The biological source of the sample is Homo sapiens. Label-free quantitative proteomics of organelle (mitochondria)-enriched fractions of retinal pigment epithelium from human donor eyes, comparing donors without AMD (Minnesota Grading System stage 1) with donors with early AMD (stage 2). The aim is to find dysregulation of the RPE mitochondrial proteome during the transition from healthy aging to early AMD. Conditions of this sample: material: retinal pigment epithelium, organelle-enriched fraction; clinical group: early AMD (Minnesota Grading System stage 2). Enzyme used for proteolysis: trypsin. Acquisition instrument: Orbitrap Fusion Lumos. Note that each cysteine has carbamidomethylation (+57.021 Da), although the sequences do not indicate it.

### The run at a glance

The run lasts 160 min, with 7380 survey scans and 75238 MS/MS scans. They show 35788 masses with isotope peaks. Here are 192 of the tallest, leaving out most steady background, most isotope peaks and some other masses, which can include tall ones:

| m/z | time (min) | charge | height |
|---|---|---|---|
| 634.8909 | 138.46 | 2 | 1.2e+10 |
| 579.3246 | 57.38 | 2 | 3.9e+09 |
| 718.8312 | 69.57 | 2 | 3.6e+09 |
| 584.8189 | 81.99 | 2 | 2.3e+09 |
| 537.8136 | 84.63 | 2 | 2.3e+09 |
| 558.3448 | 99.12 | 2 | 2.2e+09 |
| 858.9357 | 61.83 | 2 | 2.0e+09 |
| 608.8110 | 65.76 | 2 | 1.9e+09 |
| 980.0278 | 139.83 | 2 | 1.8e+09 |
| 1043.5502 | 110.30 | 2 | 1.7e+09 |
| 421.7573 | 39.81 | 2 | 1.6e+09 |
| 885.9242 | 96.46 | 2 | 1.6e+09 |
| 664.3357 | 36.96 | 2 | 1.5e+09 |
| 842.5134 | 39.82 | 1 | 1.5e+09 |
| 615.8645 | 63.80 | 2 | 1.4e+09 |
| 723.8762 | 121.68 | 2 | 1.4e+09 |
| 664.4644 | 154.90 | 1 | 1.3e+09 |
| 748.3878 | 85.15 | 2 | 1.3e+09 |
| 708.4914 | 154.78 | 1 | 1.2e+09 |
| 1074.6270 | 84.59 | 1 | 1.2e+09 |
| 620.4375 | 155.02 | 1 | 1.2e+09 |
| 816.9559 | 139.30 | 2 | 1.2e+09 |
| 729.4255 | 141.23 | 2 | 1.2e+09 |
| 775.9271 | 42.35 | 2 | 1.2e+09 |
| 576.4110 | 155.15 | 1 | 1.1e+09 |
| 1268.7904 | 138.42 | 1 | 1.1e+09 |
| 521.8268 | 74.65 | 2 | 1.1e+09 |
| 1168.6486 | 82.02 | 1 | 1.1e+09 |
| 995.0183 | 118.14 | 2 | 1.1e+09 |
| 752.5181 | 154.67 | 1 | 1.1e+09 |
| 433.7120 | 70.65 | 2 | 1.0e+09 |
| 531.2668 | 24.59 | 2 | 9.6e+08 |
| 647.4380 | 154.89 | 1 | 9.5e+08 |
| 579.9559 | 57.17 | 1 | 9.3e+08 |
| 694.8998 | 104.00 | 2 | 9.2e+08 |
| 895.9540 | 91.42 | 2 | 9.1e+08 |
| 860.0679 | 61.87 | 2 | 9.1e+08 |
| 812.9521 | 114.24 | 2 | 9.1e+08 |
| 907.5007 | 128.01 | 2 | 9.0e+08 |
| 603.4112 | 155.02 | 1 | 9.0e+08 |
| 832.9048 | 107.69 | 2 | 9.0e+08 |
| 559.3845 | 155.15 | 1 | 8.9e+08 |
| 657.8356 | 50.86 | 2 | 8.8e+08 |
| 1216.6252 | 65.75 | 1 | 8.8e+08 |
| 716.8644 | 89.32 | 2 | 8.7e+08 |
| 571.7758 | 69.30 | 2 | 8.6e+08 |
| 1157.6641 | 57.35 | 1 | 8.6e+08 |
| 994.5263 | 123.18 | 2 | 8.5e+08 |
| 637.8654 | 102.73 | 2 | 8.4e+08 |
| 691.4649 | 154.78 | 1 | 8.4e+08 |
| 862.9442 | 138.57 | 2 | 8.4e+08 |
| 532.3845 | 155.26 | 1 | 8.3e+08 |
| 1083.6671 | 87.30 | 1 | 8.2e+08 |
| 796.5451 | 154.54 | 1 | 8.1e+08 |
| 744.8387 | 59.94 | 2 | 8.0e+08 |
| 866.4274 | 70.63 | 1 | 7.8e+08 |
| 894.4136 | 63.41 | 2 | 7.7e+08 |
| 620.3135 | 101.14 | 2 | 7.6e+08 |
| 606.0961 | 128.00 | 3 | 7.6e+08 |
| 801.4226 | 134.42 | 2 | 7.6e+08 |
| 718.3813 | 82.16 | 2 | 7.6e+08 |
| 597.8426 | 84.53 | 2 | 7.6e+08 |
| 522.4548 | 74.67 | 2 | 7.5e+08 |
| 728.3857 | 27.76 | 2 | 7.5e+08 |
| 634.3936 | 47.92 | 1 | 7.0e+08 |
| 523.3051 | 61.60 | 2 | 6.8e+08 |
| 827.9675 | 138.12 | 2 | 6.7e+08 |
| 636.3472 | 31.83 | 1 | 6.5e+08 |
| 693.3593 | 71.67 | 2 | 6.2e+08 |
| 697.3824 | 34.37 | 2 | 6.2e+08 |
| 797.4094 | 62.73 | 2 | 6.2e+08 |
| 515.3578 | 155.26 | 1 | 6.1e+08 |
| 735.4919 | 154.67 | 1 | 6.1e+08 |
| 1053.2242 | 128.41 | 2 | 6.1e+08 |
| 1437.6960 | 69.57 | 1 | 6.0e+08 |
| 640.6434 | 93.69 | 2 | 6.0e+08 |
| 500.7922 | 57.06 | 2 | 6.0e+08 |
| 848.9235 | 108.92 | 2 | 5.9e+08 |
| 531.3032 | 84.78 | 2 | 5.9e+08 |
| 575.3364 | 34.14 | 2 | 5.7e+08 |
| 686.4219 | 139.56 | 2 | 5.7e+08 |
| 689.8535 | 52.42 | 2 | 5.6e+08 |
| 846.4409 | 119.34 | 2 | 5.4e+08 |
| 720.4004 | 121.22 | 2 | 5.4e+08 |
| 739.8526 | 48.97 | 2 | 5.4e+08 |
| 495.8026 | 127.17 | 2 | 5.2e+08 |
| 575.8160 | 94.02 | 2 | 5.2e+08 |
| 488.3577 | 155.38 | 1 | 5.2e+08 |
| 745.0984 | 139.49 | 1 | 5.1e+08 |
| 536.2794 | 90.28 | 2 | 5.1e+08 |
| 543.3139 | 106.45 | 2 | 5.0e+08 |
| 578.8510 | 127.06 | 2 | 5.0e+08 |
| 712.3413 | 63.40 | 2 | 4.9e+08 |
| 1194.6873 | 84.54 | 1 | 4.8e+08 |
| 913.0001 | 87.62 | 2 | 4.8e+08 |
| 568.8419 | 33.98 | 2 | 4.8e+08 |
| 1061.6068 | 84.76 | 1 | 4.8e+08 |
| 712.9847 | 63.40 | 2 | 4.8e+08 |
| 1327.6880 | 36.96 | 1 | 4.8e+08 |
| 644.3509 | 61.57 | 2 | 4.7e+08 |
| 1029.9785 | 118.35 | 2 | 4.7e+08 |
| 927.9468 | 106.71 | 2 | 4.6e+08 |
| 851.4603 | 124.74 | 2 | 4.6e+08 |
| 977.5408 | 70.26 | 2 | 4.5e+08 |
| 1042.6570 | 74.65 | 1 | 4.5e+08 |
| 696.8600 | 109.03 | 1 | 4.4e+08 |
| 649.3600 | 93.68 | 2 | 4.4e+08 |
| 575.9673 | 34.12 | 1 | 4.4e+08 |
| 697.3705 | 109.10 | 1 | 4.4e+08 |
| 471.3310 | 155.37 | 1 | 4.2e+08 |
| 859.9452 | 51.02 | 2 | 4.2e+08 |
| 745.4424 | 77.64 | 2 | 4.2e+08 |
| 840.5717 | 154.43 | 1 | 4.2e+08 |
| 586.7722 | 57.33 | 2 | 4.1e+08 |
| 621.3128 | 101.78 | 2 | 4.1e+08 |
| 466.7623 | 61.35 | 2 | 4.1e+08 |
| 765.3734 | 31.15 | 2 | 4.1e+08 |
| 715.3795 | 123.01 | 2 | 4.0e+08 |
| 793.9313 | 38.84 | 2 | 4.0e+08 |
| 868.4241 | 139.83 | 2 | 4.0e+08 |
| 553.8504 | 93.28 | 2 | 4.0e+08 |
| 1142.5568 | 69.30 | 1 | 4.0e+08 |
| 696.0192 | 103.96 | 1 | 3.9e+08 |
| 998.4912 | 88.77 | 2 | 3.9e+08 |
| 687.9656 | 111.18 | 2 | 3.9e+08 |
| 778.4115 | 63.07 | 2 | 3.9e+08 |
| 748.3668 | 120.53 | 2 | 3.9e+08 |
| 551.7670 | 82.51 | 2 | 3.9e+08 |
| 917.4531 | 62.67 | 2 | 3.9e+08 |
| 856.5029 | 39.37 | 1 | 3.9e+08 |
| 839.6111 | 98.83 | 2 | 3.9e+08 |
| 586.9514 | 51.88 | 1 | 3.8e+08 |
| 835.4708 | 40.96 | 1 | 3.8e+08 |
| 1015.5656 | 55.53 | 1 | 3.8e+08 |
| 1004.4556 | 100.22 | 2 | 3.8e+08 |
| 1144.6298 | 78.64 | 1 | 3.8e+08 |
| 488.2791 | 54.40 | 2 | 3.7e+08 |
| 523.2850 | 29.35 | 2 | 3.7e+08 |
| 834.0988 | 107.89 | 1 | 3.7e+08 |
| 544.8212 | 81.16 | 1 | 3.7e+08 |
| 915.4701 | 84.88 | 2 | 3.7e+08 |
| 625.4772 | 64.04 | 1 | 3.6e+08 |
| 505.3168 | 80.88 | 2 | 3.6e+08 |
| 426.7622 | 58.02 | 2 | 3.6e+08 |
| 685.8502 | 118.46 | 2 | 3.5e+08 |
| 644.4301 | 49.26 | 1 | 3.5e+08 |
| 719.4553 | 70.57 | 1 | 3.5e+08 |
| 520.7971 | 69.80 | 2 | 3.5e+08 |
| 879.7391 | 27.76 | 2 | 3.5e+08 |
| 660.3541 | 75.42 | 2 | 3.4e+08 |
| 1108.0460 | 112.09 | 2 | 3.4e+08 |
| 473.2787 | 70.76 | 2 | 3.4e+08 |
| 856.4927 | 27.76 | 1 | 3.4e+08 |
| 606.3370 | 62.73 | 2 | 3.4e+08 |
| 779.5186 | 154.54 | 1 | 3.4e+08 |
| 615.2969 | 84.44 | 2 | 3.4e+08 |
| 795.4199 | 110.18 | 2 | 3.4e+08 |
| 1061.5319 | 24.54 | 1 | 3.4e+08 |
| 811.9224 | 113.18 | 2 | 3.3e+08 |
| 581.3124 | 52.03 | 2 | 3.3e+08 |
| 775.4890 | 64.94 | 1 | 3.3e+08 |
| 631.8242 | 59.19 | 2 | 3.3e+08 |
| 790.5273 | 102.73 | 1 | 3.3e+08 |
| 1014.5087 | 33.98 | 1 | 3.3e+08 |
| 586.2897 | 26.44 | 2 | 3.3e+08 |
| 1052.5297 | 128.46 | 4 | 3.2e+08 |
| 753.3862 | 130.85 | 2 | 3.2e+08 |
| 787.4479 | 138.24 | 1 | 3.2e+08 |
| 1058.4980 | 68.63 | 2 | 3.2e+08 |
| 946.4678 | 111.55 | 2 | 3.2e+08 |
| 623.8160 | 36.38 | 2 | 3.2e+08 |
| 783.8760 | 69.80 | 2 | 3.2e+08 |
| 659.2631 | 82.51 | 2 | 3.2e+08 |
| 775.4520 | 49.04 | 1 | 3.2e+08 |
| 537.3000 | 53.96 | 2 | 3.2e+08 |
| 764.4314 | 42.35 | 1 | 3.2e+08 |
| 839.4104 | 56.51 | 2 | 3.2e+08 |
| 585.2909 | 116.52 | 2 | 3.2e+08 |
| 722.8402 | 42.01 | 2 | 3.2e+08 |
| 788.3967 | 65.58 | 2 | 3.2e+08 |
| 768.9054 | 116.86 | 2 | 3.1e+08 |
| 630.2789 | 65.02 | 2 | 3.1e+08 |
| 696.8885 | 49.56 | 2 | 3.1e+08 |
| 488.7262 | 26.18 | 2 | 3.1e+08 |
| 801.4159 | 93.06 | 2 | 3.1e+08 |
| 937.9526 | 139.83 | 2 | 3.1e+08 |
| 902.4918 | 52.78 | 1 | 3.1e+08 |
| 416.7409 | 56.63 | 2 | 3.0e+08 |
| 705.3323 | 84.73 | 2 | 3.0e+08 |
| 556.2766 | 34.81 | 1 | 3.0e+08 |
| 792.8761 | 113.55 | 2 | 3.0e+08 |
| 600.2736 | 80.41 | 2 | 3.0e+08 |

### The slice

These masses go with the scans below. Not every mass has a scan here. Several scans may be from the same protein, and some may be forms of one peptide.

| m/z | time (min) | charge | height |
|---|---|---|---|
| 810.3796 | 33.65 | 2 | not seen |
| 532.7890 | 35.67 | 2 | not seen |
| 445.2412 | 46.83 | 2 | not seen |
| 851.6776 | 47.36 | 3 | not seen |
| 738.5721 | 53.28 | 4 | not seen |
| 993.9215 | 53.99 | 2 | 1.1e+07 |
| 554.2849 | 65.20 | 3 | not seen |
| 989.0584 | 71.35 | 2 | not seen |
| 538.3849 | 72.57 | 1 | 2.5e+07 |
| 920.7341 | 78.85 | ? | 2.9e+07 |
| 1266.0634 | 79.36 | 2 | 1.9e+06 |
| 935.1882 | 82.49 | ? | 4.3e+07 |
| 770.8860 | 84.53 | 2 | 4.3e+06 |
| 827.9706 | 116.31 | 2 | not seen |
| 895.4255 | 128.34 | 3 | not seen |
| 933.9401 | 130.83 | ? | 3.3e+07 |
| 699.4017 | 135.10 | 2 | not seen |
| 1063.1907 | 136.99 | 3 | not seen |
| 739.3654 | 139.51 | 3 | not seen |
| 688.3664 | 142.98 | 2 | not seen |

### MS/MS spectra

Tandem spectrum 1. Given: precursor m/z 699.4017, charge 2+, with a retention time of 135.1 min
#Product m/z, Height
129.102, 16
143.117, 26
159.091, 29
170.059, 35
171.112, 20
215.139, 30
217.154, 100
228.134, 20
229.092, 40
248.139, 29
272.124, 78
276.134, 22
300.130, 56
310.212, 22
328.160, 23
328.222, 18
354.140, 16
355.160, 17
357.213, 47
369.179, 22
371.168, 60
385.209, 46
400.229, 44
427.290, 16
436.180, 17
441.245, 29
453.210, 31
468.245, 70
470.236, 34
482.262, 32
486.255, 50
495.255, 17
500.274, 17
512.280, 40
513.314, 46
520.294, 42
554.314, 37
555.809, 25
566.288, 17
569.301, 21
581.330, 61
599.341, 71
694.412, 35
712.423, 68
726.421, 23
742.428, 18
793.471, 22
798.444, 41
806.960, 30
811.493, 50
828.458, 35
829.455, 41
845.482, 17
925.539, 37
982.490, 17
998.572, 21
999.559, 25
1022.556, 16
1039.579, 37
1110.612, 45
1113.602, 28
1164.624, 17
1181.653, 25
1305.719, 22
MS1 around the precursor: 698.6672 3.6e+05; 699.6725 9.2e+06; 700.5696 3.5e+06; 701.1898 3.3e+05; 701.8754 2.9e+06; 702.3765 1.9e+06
Peak assignments: y2 (217.15), b3 (272.12), b6 (599.34), b5-H2O (468.25), b7 (712.42), b6-H2O (581.33), int. NNAA (371.17), int. NNA (300.13), b5 (486.26), b8 (811.49), a4 (357.21), b4 (385.21), b11 (1110.61), b10 (1039.58), b9 (925.54), b7-H2O (694.41), int. LVNN (441.25), b12 (1181.65), int. VNN (328.16), int. ITI-H2O (310.21), int. ITI (328.22), b12-NH3 (1164.62), b10-NH3 (1022.56), a2 (129.10), int. TILV (427.29)
Call: VGDITILVNNAAVV
Chance of being right: 99%
From: Short-chain dehydrogenase/reductase 3 (DHRS3, O75911)

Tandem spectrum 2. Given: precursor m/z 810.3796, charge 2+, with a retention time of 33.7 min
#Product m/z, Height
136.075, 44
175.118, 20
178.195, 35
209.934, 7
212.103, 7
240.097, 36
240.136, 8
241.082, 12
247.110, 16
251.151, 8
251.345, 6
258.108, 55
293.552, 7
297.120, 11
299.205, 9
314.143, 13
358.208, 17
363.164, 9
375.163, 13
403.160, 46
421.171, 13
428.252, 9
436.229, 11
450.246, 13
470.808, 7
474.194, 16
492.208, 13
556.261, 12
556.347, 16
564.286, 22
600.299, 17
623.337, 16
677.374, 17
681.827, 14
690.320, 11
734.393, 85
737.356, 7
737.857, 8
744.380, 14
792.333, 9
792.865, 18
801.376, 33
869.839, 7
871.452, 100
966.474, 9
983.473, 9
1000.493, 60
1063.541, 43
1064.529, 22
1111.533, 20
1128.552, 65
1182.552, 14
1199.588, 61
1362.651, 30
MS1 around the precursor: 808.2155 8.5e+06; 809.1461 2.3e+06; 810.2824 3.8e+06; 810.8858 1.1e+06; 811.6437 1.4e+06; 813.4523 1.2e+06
Peak assignments: y7 (871.45), y6 (734.39), y9 (1128.55), y10 (1199.59), y8 (1000.49), b2 (258.11), b3-H2O (403.16), Y immonium (136.08), b2-H2O (240.10), prec-H2O^2+ (801.38), y11 (1362.65), y4 (564.29), y9-NH3 (1111.53), y1 (175.12), y10^2+ (600.30), y5 (677.37), b4-H2O (474.19), y11^2+ (681.83), y10-NH3 (1182.55), y3 (450.25), b3 (421.17), b4 (492.21), y9-NH3^2+ (556.26), b2-NH3 (241.08), y7^2+ (436.23), y8-NH3 (983.47), int. QYA (363.16)
Call: EQYAQEHGLNFQR
Chance of being right: 99%
From: Phosphomevalonate kinase (PMVK, Q15126)
Likely interfering peptide: KAVEKPPQTEHIEL, charge 2, m/z 809.94; its peaks: b3 (299.21), b4 (428.25), b5 (556.35), y9 (1063.54)

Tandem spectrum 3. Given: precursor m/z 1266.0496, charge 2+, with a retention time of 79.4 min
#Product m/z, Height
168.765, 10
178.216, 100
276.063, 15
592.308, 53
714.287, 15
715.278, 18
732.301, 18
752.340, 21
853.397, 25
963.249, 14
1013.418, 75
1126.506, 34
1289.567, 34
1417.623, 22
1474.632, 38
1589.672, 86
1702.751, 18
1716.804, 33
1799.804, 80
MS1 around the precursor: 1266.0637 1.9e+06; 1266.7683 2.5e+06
Peak assignments: y13 (1589.67), y15 (1799.80), y8 (1013.42), y5 (592.31), y12 (1474.63), y9 (1126.51), y10 (1289.57), y7 (853.40), y11 (1417.62), y6 (752.34), y14 (1702.75), b7 (732.30), b7-NH3 (715.28), int. CD (276.06), b7-H2O (714.29)
Call: GALCDTNPLN(deam)GQYICTCPQGYK
Chance of being right: 98%
From: Neurogenic locus notch homolog protein 2 (NOTCH2, Q04721)

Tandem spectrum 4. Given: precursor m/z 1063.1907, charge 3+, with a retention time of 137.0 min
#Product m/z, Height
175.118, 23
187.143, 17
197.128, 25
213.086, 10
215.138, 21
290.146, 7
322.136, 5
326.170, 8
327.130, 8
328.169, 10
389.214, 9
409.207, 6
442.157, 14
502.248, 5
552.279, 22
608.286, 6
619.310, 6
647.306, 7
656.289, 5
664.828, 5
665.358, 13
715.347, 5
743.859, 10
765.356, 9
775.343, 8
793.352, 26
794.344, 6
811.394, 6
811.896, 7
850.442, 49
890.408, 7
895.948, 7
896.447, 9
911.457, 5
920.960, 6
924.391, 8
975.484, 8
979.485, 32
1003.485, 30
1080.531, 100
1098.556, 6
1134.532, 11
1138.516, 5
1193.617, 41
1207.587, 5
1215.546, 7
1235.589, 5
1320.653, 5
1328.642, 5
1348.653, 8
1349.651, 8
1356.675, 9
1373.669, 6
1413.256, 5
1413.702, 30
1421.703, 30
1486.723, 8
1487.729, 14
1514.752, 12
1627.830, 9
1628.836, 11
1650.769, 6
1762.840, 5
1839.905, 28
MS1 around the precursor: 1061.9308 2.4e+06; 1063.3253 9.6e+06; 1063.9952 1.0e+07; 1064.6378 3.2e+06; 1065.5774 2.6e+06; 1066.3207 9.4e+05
Peak assignments: y9 (1080.53), y7 (850.44), y10 (1193.62), y8 (979.49), y12 (1413.70), y25^2+ (1421.70), y16 (1839.91), b2-H2O (197.13), y1 (175.12), y4 (552.28), b2 (215.14), a2 (187.14), int. PNDD (442.16), y5 (665.36), y13 (1514.75), y14 isotope (1628.84), b3-H2O (328.17), int. PD (213.09), y11 (1356.68), y3 (389.21), y14 (1627.83), b12 isotope (1349.65), int. PND (327.13), b12 (1348.65), int. IPD (326.17), int. PDLTGY (647.31), y2 (290.15), y16-H2O^2+ (911.46), b10 (1138.52), int. PNDDIT (656.29)
Call: LTMPNDDITHPIPDLTGYITEGQIYVDR
Chance of being right: 99%
From: V-type proton ATPase subunit B, brain isoform (ATP6V1B2, P21281)

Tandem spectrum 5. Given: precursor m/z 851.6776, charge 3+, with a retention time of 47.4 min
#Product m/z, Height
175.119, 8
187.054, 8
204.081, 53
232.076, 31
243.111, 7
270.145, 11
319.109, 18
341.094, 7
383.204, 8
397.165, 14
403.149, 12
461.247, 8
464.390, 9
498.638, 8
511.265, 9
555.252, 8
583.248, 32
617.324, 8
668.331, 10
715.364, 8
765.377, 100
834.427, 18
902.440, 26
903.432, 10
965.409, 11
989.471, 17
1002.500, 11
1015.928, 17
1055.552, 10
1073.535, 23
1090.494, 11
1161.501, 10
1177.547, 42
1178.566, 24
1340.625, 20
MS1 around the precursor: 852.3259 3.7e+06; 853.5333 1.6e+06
Peak assignments: y6 (765.38), a2 (204.08), y10 (1177.55), b2 (232.08), y7 (902.44), y11 (1340.63), b3 (319.11), y8 (989.47), y17^2+ (1015.93), int. TGED (403.15), y16^2+ (965.41), y9 (1090.49), y20^2+ (1161.50), y5 (668.33), y1 (175.12)
Call: CASGFTGEDCQYSTSHPCFVSR
Chance of being right: 99%
From: Neurogenic locus notch homolog protein 2 (NOTCH2, Q04721) (or a close relative)

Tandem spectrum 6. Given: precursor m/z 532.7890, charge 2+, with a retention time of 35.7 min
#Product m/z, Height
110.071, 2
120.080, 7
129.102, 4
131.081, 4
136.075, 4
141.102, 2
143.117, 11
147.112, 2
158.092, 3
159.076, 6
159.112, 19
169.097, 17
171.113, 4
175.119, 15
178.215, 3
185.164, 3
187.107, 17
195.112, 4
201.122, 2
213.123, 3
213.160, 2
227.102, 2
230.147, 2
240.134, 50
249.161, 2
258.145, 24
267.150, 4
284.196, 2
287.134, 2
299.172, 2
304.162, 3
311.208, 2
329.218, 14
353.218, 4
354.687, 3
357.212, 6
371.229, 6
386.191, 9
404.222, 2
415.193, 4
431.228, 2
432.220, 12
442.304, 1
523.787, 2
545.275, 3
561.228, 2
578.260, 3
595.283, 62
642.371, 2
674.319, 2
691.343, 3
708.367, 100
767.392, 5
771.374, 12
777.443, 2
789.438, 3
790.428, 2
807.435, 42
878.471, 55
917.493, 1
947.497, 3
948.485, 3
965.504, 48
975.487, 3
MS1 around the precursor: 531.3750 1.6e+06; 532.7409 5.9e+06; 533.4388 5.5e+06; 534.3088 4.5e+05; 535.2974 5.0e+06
Peak assignments: y5 (708.37), y4 (595.28), y7 (878.47), b3-H2O (240.13), y8 (965.50), y6 (807.44), b3 (258.15), a2 (159.11), b2-H2O (169.10), b2 (187.11), y1 (175.12), a4 (329.22), y3 (432.22), int. AV-CO (143.12), int. SAVL (371.23), b4 (357.21), int. SA (159.08), int. AV (171.11), int. SA-CO (131.08), Y immonium (136.08), y3-NH3 (415.19), y2 (304.16), y8-H2O (947.50), int. VL-CO (185.16), y4-NH3 (578.26), y8-NH3 (948.49), y1-NH3 (158.09), y5^2+ (354.69), y5-NH3 (691.34), int. VL (213.16), int. AVL (284.20), a3 (230.15), y2-NH3 (287.13), y6^2+ (404.22), prec-H2O^2+ (523.79), y7-NH3^2+ (431.23)
Call: VSAVLYQER
Chance of being right: 99%
From: Inward rectifier potassium channel 13 (KCNJ13, O60928)

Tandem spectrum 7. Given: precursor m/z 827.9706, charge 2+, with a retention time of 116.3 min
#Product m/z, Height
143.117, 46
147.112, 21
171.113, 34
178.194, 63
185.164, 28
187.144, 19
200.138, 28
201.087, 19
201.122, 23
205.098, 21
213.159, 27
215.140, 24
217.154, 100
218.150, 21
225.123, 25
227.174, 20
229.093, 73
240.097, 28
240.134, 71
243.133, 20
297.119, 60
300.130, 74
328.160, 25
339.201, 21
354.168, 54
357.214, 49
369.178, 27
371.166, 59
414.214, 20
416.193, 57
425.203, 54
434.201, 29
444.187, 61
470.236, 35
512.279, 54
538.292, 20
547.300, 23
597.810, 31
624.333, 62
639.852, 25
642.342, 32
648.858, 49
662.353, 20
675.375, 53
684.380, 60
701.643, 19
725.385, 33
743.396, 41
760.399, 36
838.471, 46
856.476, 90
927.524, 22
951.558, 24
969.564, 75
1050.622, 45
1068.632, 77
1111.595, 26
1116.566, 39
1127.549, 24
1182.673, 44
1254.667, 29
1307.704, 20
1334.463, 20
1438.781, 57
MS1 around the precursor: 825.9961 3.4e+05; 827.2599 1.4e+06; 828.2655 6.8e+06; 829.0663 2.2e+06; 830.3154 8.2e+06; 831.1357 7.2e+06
Compared with scan 1, the neutral mass is about 257.14 Da heavier. The peaks in common include that scan's y2. Shifted by that mass: scan 1's b4 to 642.34 (b6 here), b5 to 743.40 (b7 here), b6 to 856.48 (b8 here), b7 to 969.56 (b9 here), b8 to 1068.63 (b10 here).
Peak assignments: y2 (217.15), b8 (856.48), b10 (1068.63), b9 (969.56), int. NNA (300.13), int. NN (229.09), b2-H2O (240.13), b6-H2O (624.33), b13^2+ (684.38), int. NNAA (371.17), b14 (1438.78), b13-H2O^2+ (675.38), b12^2+ (648.86), b3 (357.21), int. AV-CO (143.12), b8-H2O (838.47), b10-H2O (1050.62), b11 (1182.67), b7 (743.40), int. AV (171.11), b7-H2O (725.39), b6 (642.34), int. LV-CO (185.16), int. LV (213.16), b12-H2O^2+ (639.85), int. VNN (328.16), b9-H2O (951.56), int. IT (215.14), b3-H2O (339.20), int. IL (227.17), int. IT-CO (187.14)
Call: EKVGDITILVNNAAVV
Chance of being right: 99%
From: Short-chain dehydrogenase/reductase 3 (DHRS3, O75911)

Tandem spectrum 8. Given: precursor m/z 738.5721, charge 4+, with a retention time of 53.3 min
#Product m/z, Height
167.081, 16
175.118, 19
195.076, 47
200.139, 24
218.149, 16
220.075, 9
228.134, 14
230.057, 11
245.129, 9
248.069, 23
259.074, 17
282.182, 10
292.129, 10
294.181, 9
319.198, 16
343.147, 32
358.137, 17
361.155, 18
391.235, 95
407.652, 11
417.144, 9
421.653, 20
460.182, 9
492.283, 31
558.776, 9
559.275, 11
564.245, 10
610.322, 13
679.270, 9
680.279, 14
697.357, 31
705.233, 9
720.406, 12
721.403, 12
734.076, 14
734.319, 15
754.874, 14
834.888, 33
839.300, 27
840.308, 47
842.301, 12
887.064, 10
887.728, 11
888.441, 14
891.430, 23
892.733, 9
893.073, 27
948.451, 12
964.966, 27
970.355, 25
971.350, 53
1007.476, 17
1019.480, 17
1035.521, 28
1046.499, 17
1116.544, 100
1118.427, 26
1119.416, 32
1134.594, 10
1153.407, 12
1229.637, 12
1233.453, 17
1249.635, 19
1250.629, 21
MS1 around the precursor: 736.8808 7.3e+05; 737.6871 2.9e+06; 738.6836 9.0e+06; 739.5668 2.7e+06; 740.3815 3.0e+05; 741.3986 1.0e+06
Peak assignments: y14^2+ (834.89), y12^2+ (697.36), y16^2+ (964.97), y22^3+ isotope (893.07), y2-H2O (200.14), y15^2+ (891.43), b7-H2O^2+ (421.65), y17^2+ (1046.50), b2-NH3 (259.07), y2 (218.15), y3 (319.20), prec-NH3^4+ (734.32), prec-H2O^4+ (734.08), y13^2+ (754.87), y5 (610.32), b9-NH3 (1153.41), b7-H2O (842.30), y22^3+ (892.73), b4-NH3 (417.14), b6-H2O (705.23)
Call: QM(ox)GTECHYFICDVGNREEVYQTAK
Chance of being right: 90%
From: Short-chain dehydrogenase/reductase 3 (DHRS3, O75911)
Likely interfering peptide: GANDFMCDEMER, charge 2, m/z 737.77; its peaks: y1 (175.12), b4 (358.14), y4 (564.25), y5 (679.27), y6 (839.30)

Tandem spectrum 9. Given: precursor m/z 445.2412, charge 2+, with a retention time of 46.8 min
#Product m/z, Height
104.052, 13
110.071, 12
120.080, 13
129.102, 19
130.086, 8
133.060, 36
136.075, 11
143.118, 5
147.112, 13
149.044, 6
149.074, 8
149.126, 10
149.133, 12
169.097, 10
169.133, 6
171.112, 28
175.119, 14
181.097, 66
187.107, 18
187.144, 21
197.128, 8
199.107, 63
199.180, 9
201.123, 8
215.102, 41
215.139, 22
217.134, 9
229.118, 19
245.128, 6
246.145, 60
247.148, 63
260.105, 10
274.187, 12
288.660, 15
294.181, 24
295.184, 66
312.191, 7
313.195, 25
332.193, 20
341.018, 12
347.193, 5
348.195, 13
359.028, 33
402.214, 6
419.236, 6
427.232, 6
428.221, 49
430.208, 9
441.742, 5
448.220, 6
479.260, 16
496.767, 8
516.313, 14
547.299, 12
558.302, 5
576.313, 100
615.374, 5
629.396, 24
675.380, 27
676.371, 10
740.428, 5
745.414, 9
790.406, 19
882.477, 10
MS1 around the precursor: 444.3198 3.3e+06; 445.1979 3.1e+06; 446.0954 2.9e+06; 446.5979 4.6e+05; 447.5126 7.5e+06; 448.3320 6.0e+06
Peak assignments: y6 (576.31), b2 (215.10), y7 (675.38), y4 (332.19), y1-H2O (129.10), y8 (790.41), a2 (187.11), y5 (479.26), y6^2+ (288.66), F immonium (120.08), y1 (147.11), int. PFGGA (430.21), y1-NH3 (130.09), y2-NH3 (201.12)
Call: VDVPFGGAK
Chance of being right: 99%
From: Glutamate dehydrogenase 1, mitochondrial (GLUD1, P00367) (or a close relative)

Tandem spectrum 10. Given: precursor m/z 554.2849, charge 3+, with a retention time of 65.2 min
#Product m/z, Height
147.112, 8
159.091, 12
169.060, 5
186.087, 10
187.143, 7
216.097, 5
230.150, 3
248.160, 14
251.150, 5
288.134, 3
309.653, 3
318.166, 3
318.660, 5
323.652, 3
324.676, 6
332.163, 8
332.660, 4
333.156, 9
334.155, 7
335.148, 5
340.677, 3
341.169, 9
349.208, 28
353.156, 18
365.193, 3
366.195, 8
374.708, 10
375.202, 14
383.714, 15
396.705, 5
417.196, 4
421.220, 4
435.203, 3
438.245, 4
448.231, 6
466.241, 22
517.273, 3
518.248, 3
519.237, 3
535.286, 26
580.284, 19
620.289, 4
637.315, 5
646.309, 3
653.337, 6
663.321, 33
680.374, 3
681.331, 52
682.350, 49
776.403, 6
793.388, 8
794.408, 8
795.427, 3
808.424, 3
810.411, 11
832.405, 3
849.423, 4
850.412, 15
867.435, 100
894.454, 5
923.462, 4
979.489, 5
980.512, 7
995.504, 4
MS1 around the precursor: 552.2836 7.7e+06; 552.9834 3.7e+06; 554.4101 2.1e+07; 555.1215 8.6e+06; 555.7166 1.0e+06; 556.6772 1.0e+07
Peak assignments: y7 (867.44), b6 (681.33), y5 (682.35), b6-H2O (663.32), y3 (349.21), y4 (535.29), b4 (466.24), b5 (580.28), b3 (353.16), y7-NH3 (850.41), y2 (248.16), W immonium (159.09), y6 (810.41), int. GQ (186.09), int. GQF (333.16), b6^2+ (341.17), y6-NH3 (793.39), y1 (147.11), b7 (794.41), b6-H2O^2+ (332.16), int. FW (334.16), y8 (980.51), b4-H2O (448.23), a6 (653.34), b7-H2O (776.40), b3-H2O (335.15), int. HI (251.15), y6-H2O^2+ (396.71), b9 (979.49), b2 (216.10), b6-NH3^2+ (332.66), y7-H2O (849.42), a4 (438.25), y4-H2O (517.27), int. HIN (365.19), y2-H2O (230.15), int. GQFW (519.24), int. FWT (435.20), int. WT (288.13)
Call: SQHINTLGQFWTTK
Chance of being right: 99%
From: Short-chain dehydrogenase/reductase 3 (DHRS3, O75911)

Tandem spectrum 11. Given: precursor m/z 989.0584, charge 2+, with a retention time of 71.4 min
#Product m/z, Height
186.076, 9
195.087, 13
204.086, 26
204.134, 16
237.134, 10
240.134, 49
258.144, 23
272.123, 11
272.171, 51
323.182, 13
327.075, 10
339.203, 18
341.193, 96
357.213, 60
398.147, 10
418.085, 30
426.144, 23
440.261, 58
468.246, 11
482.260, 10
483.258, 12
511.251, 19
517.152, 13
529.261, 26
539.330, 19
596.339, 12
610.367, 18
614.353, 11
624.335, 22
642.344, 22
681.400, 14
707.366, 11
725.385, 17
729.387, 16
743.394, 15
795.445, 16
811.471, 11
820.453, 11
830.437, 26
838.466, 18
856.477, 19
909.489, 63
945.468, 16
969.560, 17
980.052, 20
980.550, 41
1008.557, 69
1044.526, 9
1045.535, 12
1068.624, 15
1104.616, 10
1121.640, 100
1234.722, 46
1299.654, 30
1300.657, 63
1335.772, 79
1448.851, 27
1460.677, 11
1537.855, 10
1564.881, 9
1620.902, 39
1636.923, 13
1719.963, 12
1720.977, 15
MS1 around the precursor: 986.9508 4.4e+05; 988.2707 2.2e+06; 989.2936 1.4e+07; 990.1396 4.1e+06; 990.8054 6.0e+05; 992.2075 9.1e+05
Compared with scan 7, the neutral mass is about 322.18 Da heavier. Shared peaks include that scan's b3, b6, b7, b8, b9 and b10. Moved by the same mass: scan 7's y2 to 539.33 (y5 here).
Peak assignments: y11 (1121.64), y3 (341.19), y13 (1335.77), y10 (1008.56), y9 (909.49), b3 (357.21), y4 (440.26), b2-H2O (240.13), y12 (1234.72), prec-NH3^2+ (980.55), y16 (1620.90), y14 (1448.85), b5 (529.26), b2 (258.14), b6 (642.34), b6-H2O (624.34), prec-H2O^2+ (980.05), y5 (539.33), b8 (856.48), b5-H2O (511.25), b3-H2O (339.20), y6 (610.37), b8-H2O (838.47), b9 (969.56), b7-H2O (725.39), y2 (204.13), y8 (795.45), y17 isotope (1720.98), b7 (743.39), b10 (1068.62), y7 (681.40), int. HG (195.09), y3-H2O (323.18), b16 (1636.92), y17 (1719.96), a6 (614.35), int. VGD (272.12), int. VH (237.13), y11-NH3 (1104.62), b15 (1537.86)
Call: EKVGDITILVNNAAVVHGK
Chance of being right: 99%
From: Short-chain dehydrogenase/reductase 3 (DHRS3, O75911)

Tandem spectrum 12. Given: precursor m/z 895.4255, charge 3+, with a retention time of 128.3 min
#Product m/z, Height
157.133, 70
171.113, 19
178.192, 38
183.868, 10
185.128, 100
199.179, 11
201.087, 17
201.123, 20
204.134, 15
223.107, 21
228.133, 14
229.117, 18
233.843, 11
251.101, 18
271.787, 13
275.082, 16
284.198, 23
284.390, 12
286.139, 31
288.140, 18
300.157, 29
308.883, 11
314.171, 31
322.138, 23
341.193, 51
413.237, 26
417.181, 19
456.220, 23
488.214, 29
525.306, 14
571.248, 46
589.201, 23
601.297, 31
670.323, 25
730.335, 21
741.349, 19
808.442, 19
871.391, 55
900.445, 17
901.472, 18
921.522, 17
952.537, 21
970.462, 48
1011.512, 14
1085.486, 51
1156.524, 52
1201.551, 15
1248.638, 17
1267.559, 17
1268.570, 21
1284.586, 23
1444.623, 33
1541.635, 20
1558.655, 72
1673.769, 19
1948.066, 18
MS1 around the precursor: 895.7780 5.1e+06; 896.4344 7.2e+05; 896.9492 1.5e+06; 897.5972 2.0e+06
Peak assignments: b2 (185.13), y14 (1558.66), a2 (157.13), y8 (871.39), y11 (1156.52), y10 (1085.49), y9 (970.46), y13 (1444.62), b6 (601.30), int. AEL (314.17), int. VEG (286.14), int. AVE (300.16), b4 (413.24), b3 (284.20), y12 (1284.59), y12-NH3 isotope (1268.57), int. VE-CO (201.12), y14-NH3 (1541.64), int. AV (171.11), int. VEGM (417.18), int. GMV (288.14), int. VE (229.12), y12-NH3 (1267.56), int. AE (201.09), b9 (900.45), int. NC (275.08), y2 (204.13), int. IN (228.13)
Call: LAVEGMVAELINCQADVNAVDDH(ox)GK
Chance of being right: 98%
From: Neurogenic locus notch homolog protein 2 (NOTCH2, Q04721)

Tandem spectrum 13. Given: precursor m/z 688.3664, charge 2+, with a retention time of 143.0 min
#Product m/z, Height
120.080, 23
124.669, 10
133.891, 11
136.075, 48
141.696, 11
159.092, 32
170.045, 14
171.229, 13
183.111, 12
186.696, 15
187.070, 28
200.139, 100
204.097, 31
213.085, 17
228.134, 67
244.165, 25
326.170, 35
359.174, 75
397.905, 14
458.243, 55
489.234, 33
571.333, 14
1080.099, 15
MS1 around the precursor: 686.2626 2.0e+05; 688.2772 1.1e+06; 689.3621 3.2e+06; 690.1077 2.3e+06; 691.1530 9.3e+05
Peak assignments: a2 (200.14), b3 (359.17), b2 (228.13), b4 (458.24), Y immonium (136.08), int. IPD (326.17), int. PDLY (489.23), y2 (204.10), y2-NH3 (187.07), int. PD (213.09)
Call: NIMVIPDLYLNA
Chance of being right: 90%
From: Glutamate dehydrogenase 1, mitochondrial (GLUD1, P00367)

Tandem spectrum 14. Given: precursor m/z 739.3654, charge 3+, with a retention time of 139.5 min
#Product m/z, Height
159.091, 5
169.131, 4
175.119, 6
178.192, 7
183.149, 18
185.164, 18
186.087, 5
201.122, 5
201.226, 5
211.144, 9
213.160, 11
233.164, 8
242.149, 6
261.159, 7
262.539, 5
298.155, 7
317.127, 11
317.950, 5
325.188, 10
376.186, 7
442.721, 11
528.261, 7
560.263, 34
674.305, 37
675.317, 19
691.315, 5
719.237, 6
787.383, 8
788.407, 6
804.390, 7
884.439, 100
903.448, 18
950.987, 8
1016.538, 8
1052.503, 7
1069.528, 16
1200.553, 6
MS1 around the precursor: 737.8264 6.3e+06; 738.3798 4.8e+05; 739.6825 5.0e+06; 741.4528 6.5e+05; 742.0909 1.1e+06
Peak assignments: y7 (884.44), y5 (674.31), y4 (560.26), b8 (903.45), int. PI-CO (183.15), a2 (185.16), y9 (1069.53), b2 (213.16), y7^2+ (442.72), int. MGQ (317.13), int. PIN (325.19), int. PI (211.14), y6 (787.38), int. FL-CO (233.16), b9 (1016.54), y9-NH3 (1052.50), int. FL (261.16), b5 (528.26), int. DFL (376.19), y1 (175.12), b7 (788.41), y10 (1200.55), int. GQ (186.09)
Call: VLAEDFLDIMGQPINPQCR
Chance of being right: 99%
From: V-type proton ATPase subunit B, brain isoform (ATP6V1B2, P21281)

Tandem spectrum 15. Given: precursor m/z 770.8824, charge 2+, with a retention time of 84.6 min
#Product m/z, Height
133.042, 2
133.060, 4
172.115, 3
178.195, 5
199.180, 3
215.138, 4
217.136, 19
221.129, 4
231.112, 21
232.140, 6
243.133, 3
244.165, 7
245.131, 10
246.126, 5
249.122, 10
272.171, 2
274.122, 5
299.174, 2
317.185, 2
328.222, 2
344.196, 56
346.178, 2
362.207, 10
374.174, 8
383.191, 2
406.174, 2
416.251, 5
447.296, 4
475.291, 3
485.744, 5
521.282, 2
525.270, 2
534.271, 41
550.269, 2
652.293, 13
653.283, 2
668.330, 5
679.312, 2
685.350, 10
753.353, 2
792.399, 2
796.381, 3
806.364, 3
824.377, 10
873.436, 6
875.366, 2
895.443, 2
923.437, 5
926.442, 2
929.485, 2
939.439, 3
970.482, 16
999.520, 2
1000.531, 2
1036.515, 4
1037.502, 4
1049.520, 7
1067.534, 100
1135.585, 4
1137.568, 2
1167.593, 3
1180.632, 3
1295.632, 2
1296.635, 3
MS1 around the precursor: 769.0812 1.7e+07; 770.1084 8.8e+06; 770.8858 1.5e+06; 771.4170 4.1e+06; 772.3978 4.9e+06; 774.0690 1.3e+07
Peak assignments: a2 (217.14), b2 (245.13), b3 (374.17), b8 (923.44), y1 (133.06), b9 (1036.52), b10 (1135.59), y11 (1296.64), y10 (1167.59), C(cam) immonium (133.04), y8 (926.44), y3 (406.17), a8 (895.44), a3 (346.18), b11 (1295.63)
Call: MLELQNGHIVCLN
Chance of being right: 85%
From: Short-chain dehydrogenase/reductase 3 (DHRS3, O75911)

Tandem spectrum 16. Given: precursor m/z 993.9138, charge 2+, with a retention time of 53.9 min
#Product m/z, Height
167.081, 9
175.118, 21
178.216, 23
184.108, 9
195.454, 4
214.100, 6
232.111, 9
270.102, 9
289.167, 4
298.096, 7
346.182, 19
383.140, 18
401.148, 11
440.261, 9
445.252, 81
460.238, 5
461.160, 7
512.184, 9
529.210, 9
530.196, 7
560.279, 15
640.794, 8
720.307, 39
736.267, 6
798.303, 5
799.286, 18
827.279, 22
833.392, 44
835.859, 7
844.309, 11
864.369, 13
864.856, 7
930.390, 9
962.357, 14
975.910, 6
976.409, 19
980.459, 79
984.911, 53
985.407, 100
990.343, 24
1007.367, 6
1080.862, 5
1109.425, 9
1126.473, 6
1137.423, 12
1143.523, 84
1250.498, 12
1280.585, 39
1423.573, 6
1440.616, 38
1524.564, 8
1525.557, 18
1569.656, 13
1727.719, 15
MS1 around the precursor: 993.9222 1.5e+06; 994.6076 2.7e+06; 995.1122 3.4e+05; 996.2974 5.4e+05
Peak assignments: prec-NH3^2+ (985.41), y9 (1143.52), y4 (445.25), y8 (980.46), prec-H2O^2+ (984.91), y7 (833.39), y6 (720.31), y10 (1280.59), y11 (1440.62), b8-NH3 (990.34), b7-NH3 (827.28), y1 (175.12), y3 (346.18), b12-NH3 (1525.56), y14 (1727.72), y5 (560.28), y12 (1569.66), y14^2+ (864.37), b9-NH3 (1137.42), b10-NH3 (1250.50), b4-NH3 (401.15), b7 (844.31), int. CH-CO (270.10), b5-H2O (529.21), a2 (232.11), b12-H2O (1524.56), y10^2+ (640.79), y13^2+ (835.86), b5-NH3 (530.20), int. CH (298.10), int. CHY (461.16), y11-NH3 (1423.57), b8 (1007.37)
Call: QMGTECHYFICDVGNR
Chance of being right: 99%
From: Short-chain dehydrogenase/reductase 3 (DHRS3, O75911)

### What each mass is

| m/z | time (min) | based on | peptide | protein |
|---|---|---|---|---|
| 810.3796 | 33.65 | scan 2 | EQYAQEHGLNFQR | PMVK |
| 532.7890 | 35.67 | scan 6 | VSAVLYQER | KCNJ13 |
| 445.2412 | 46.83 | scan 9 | VDVPFGGAK | GLUD1 (or a close relative) |
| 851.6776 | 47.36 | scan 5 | CASGFTGEDCQYSTSHPCFVSR | NOTCH2 (or a close relative) |
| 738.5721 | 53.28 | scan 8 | QM(ox)GTECHYFICDVGNREEVYQTAK | DHRS3 |
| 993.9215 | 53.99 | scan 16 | QMGTECHYFICDVGNR | DHRS3 |
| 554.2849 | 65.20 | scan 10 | SQHINTLGQFWTTK | DHRS3 |
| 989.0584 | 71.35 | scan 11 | EKVGDITILVNNAAVVHGK | DHRS3 |
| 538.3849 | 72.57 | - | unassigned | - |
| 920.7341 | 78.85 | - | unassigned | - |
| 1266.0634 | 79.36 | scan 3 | GALCDTNPLN(deam)GQYICTCPQGYK | NOTCH2 |
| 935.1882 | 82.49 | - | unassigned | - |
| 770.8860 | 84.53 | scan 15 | MLELQNGHIVCLN | DHRS3 |
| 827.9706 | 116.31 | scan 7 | EKVGDITILVNNAAVV | DHRS3 |
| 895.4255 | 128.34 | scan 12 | LAVEGMVAELINCQADVNAVDDH(ox)GK | NOTCH2 |
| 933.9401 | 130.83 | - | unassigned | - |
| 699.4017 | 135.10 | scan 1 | VGDITILVNNAAVV | DHRS3 |
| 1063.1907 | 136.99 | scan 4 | LTMPNDDITHPIPDLTGYITEGQIYVDR | ATP6V1B2 |
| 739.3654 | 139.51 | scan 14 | VLAEDFLDIMGQPINPQCR | ATP6V1B2 |
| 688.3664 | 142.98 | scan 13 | NIMVIPDLYLNA | GLUD1 |

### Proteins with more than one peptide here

- Scans 1, 7, 8, 10, 11, 15 and 16: 7 peptides of Short-chain dehydrogenase/reductase 3 (DHRS3, O75911). These scans cover residues 85-108, 112-130, 143-156 and 162-174 of its 302 residues.
- Scans 3, 5 and 12: 3 peptides of Neurogenic locus notch homolog protein 2 (NOTCH2, Q04721). These scans cover residues 92-113, 387-408 and 1954-1978 of its 2471 residues. 1 of the peptides could also come from a close relative.
- Scans 4 and 14: 2 peptides of V-type proton ATPase subunit B, brain isoform (ATP6V1B2, P21281). These scans cover residues 145-163 and 354-381 of its 511 residues.
- Scans 9 and 13: 2 peptides of Glutamate dehydrogenase 1, mitochondrial (GLUD1, P00367). These scans cover residues 175-183 and 421-432 of its 558 residues. 1 of the peptides could also come from a close relative.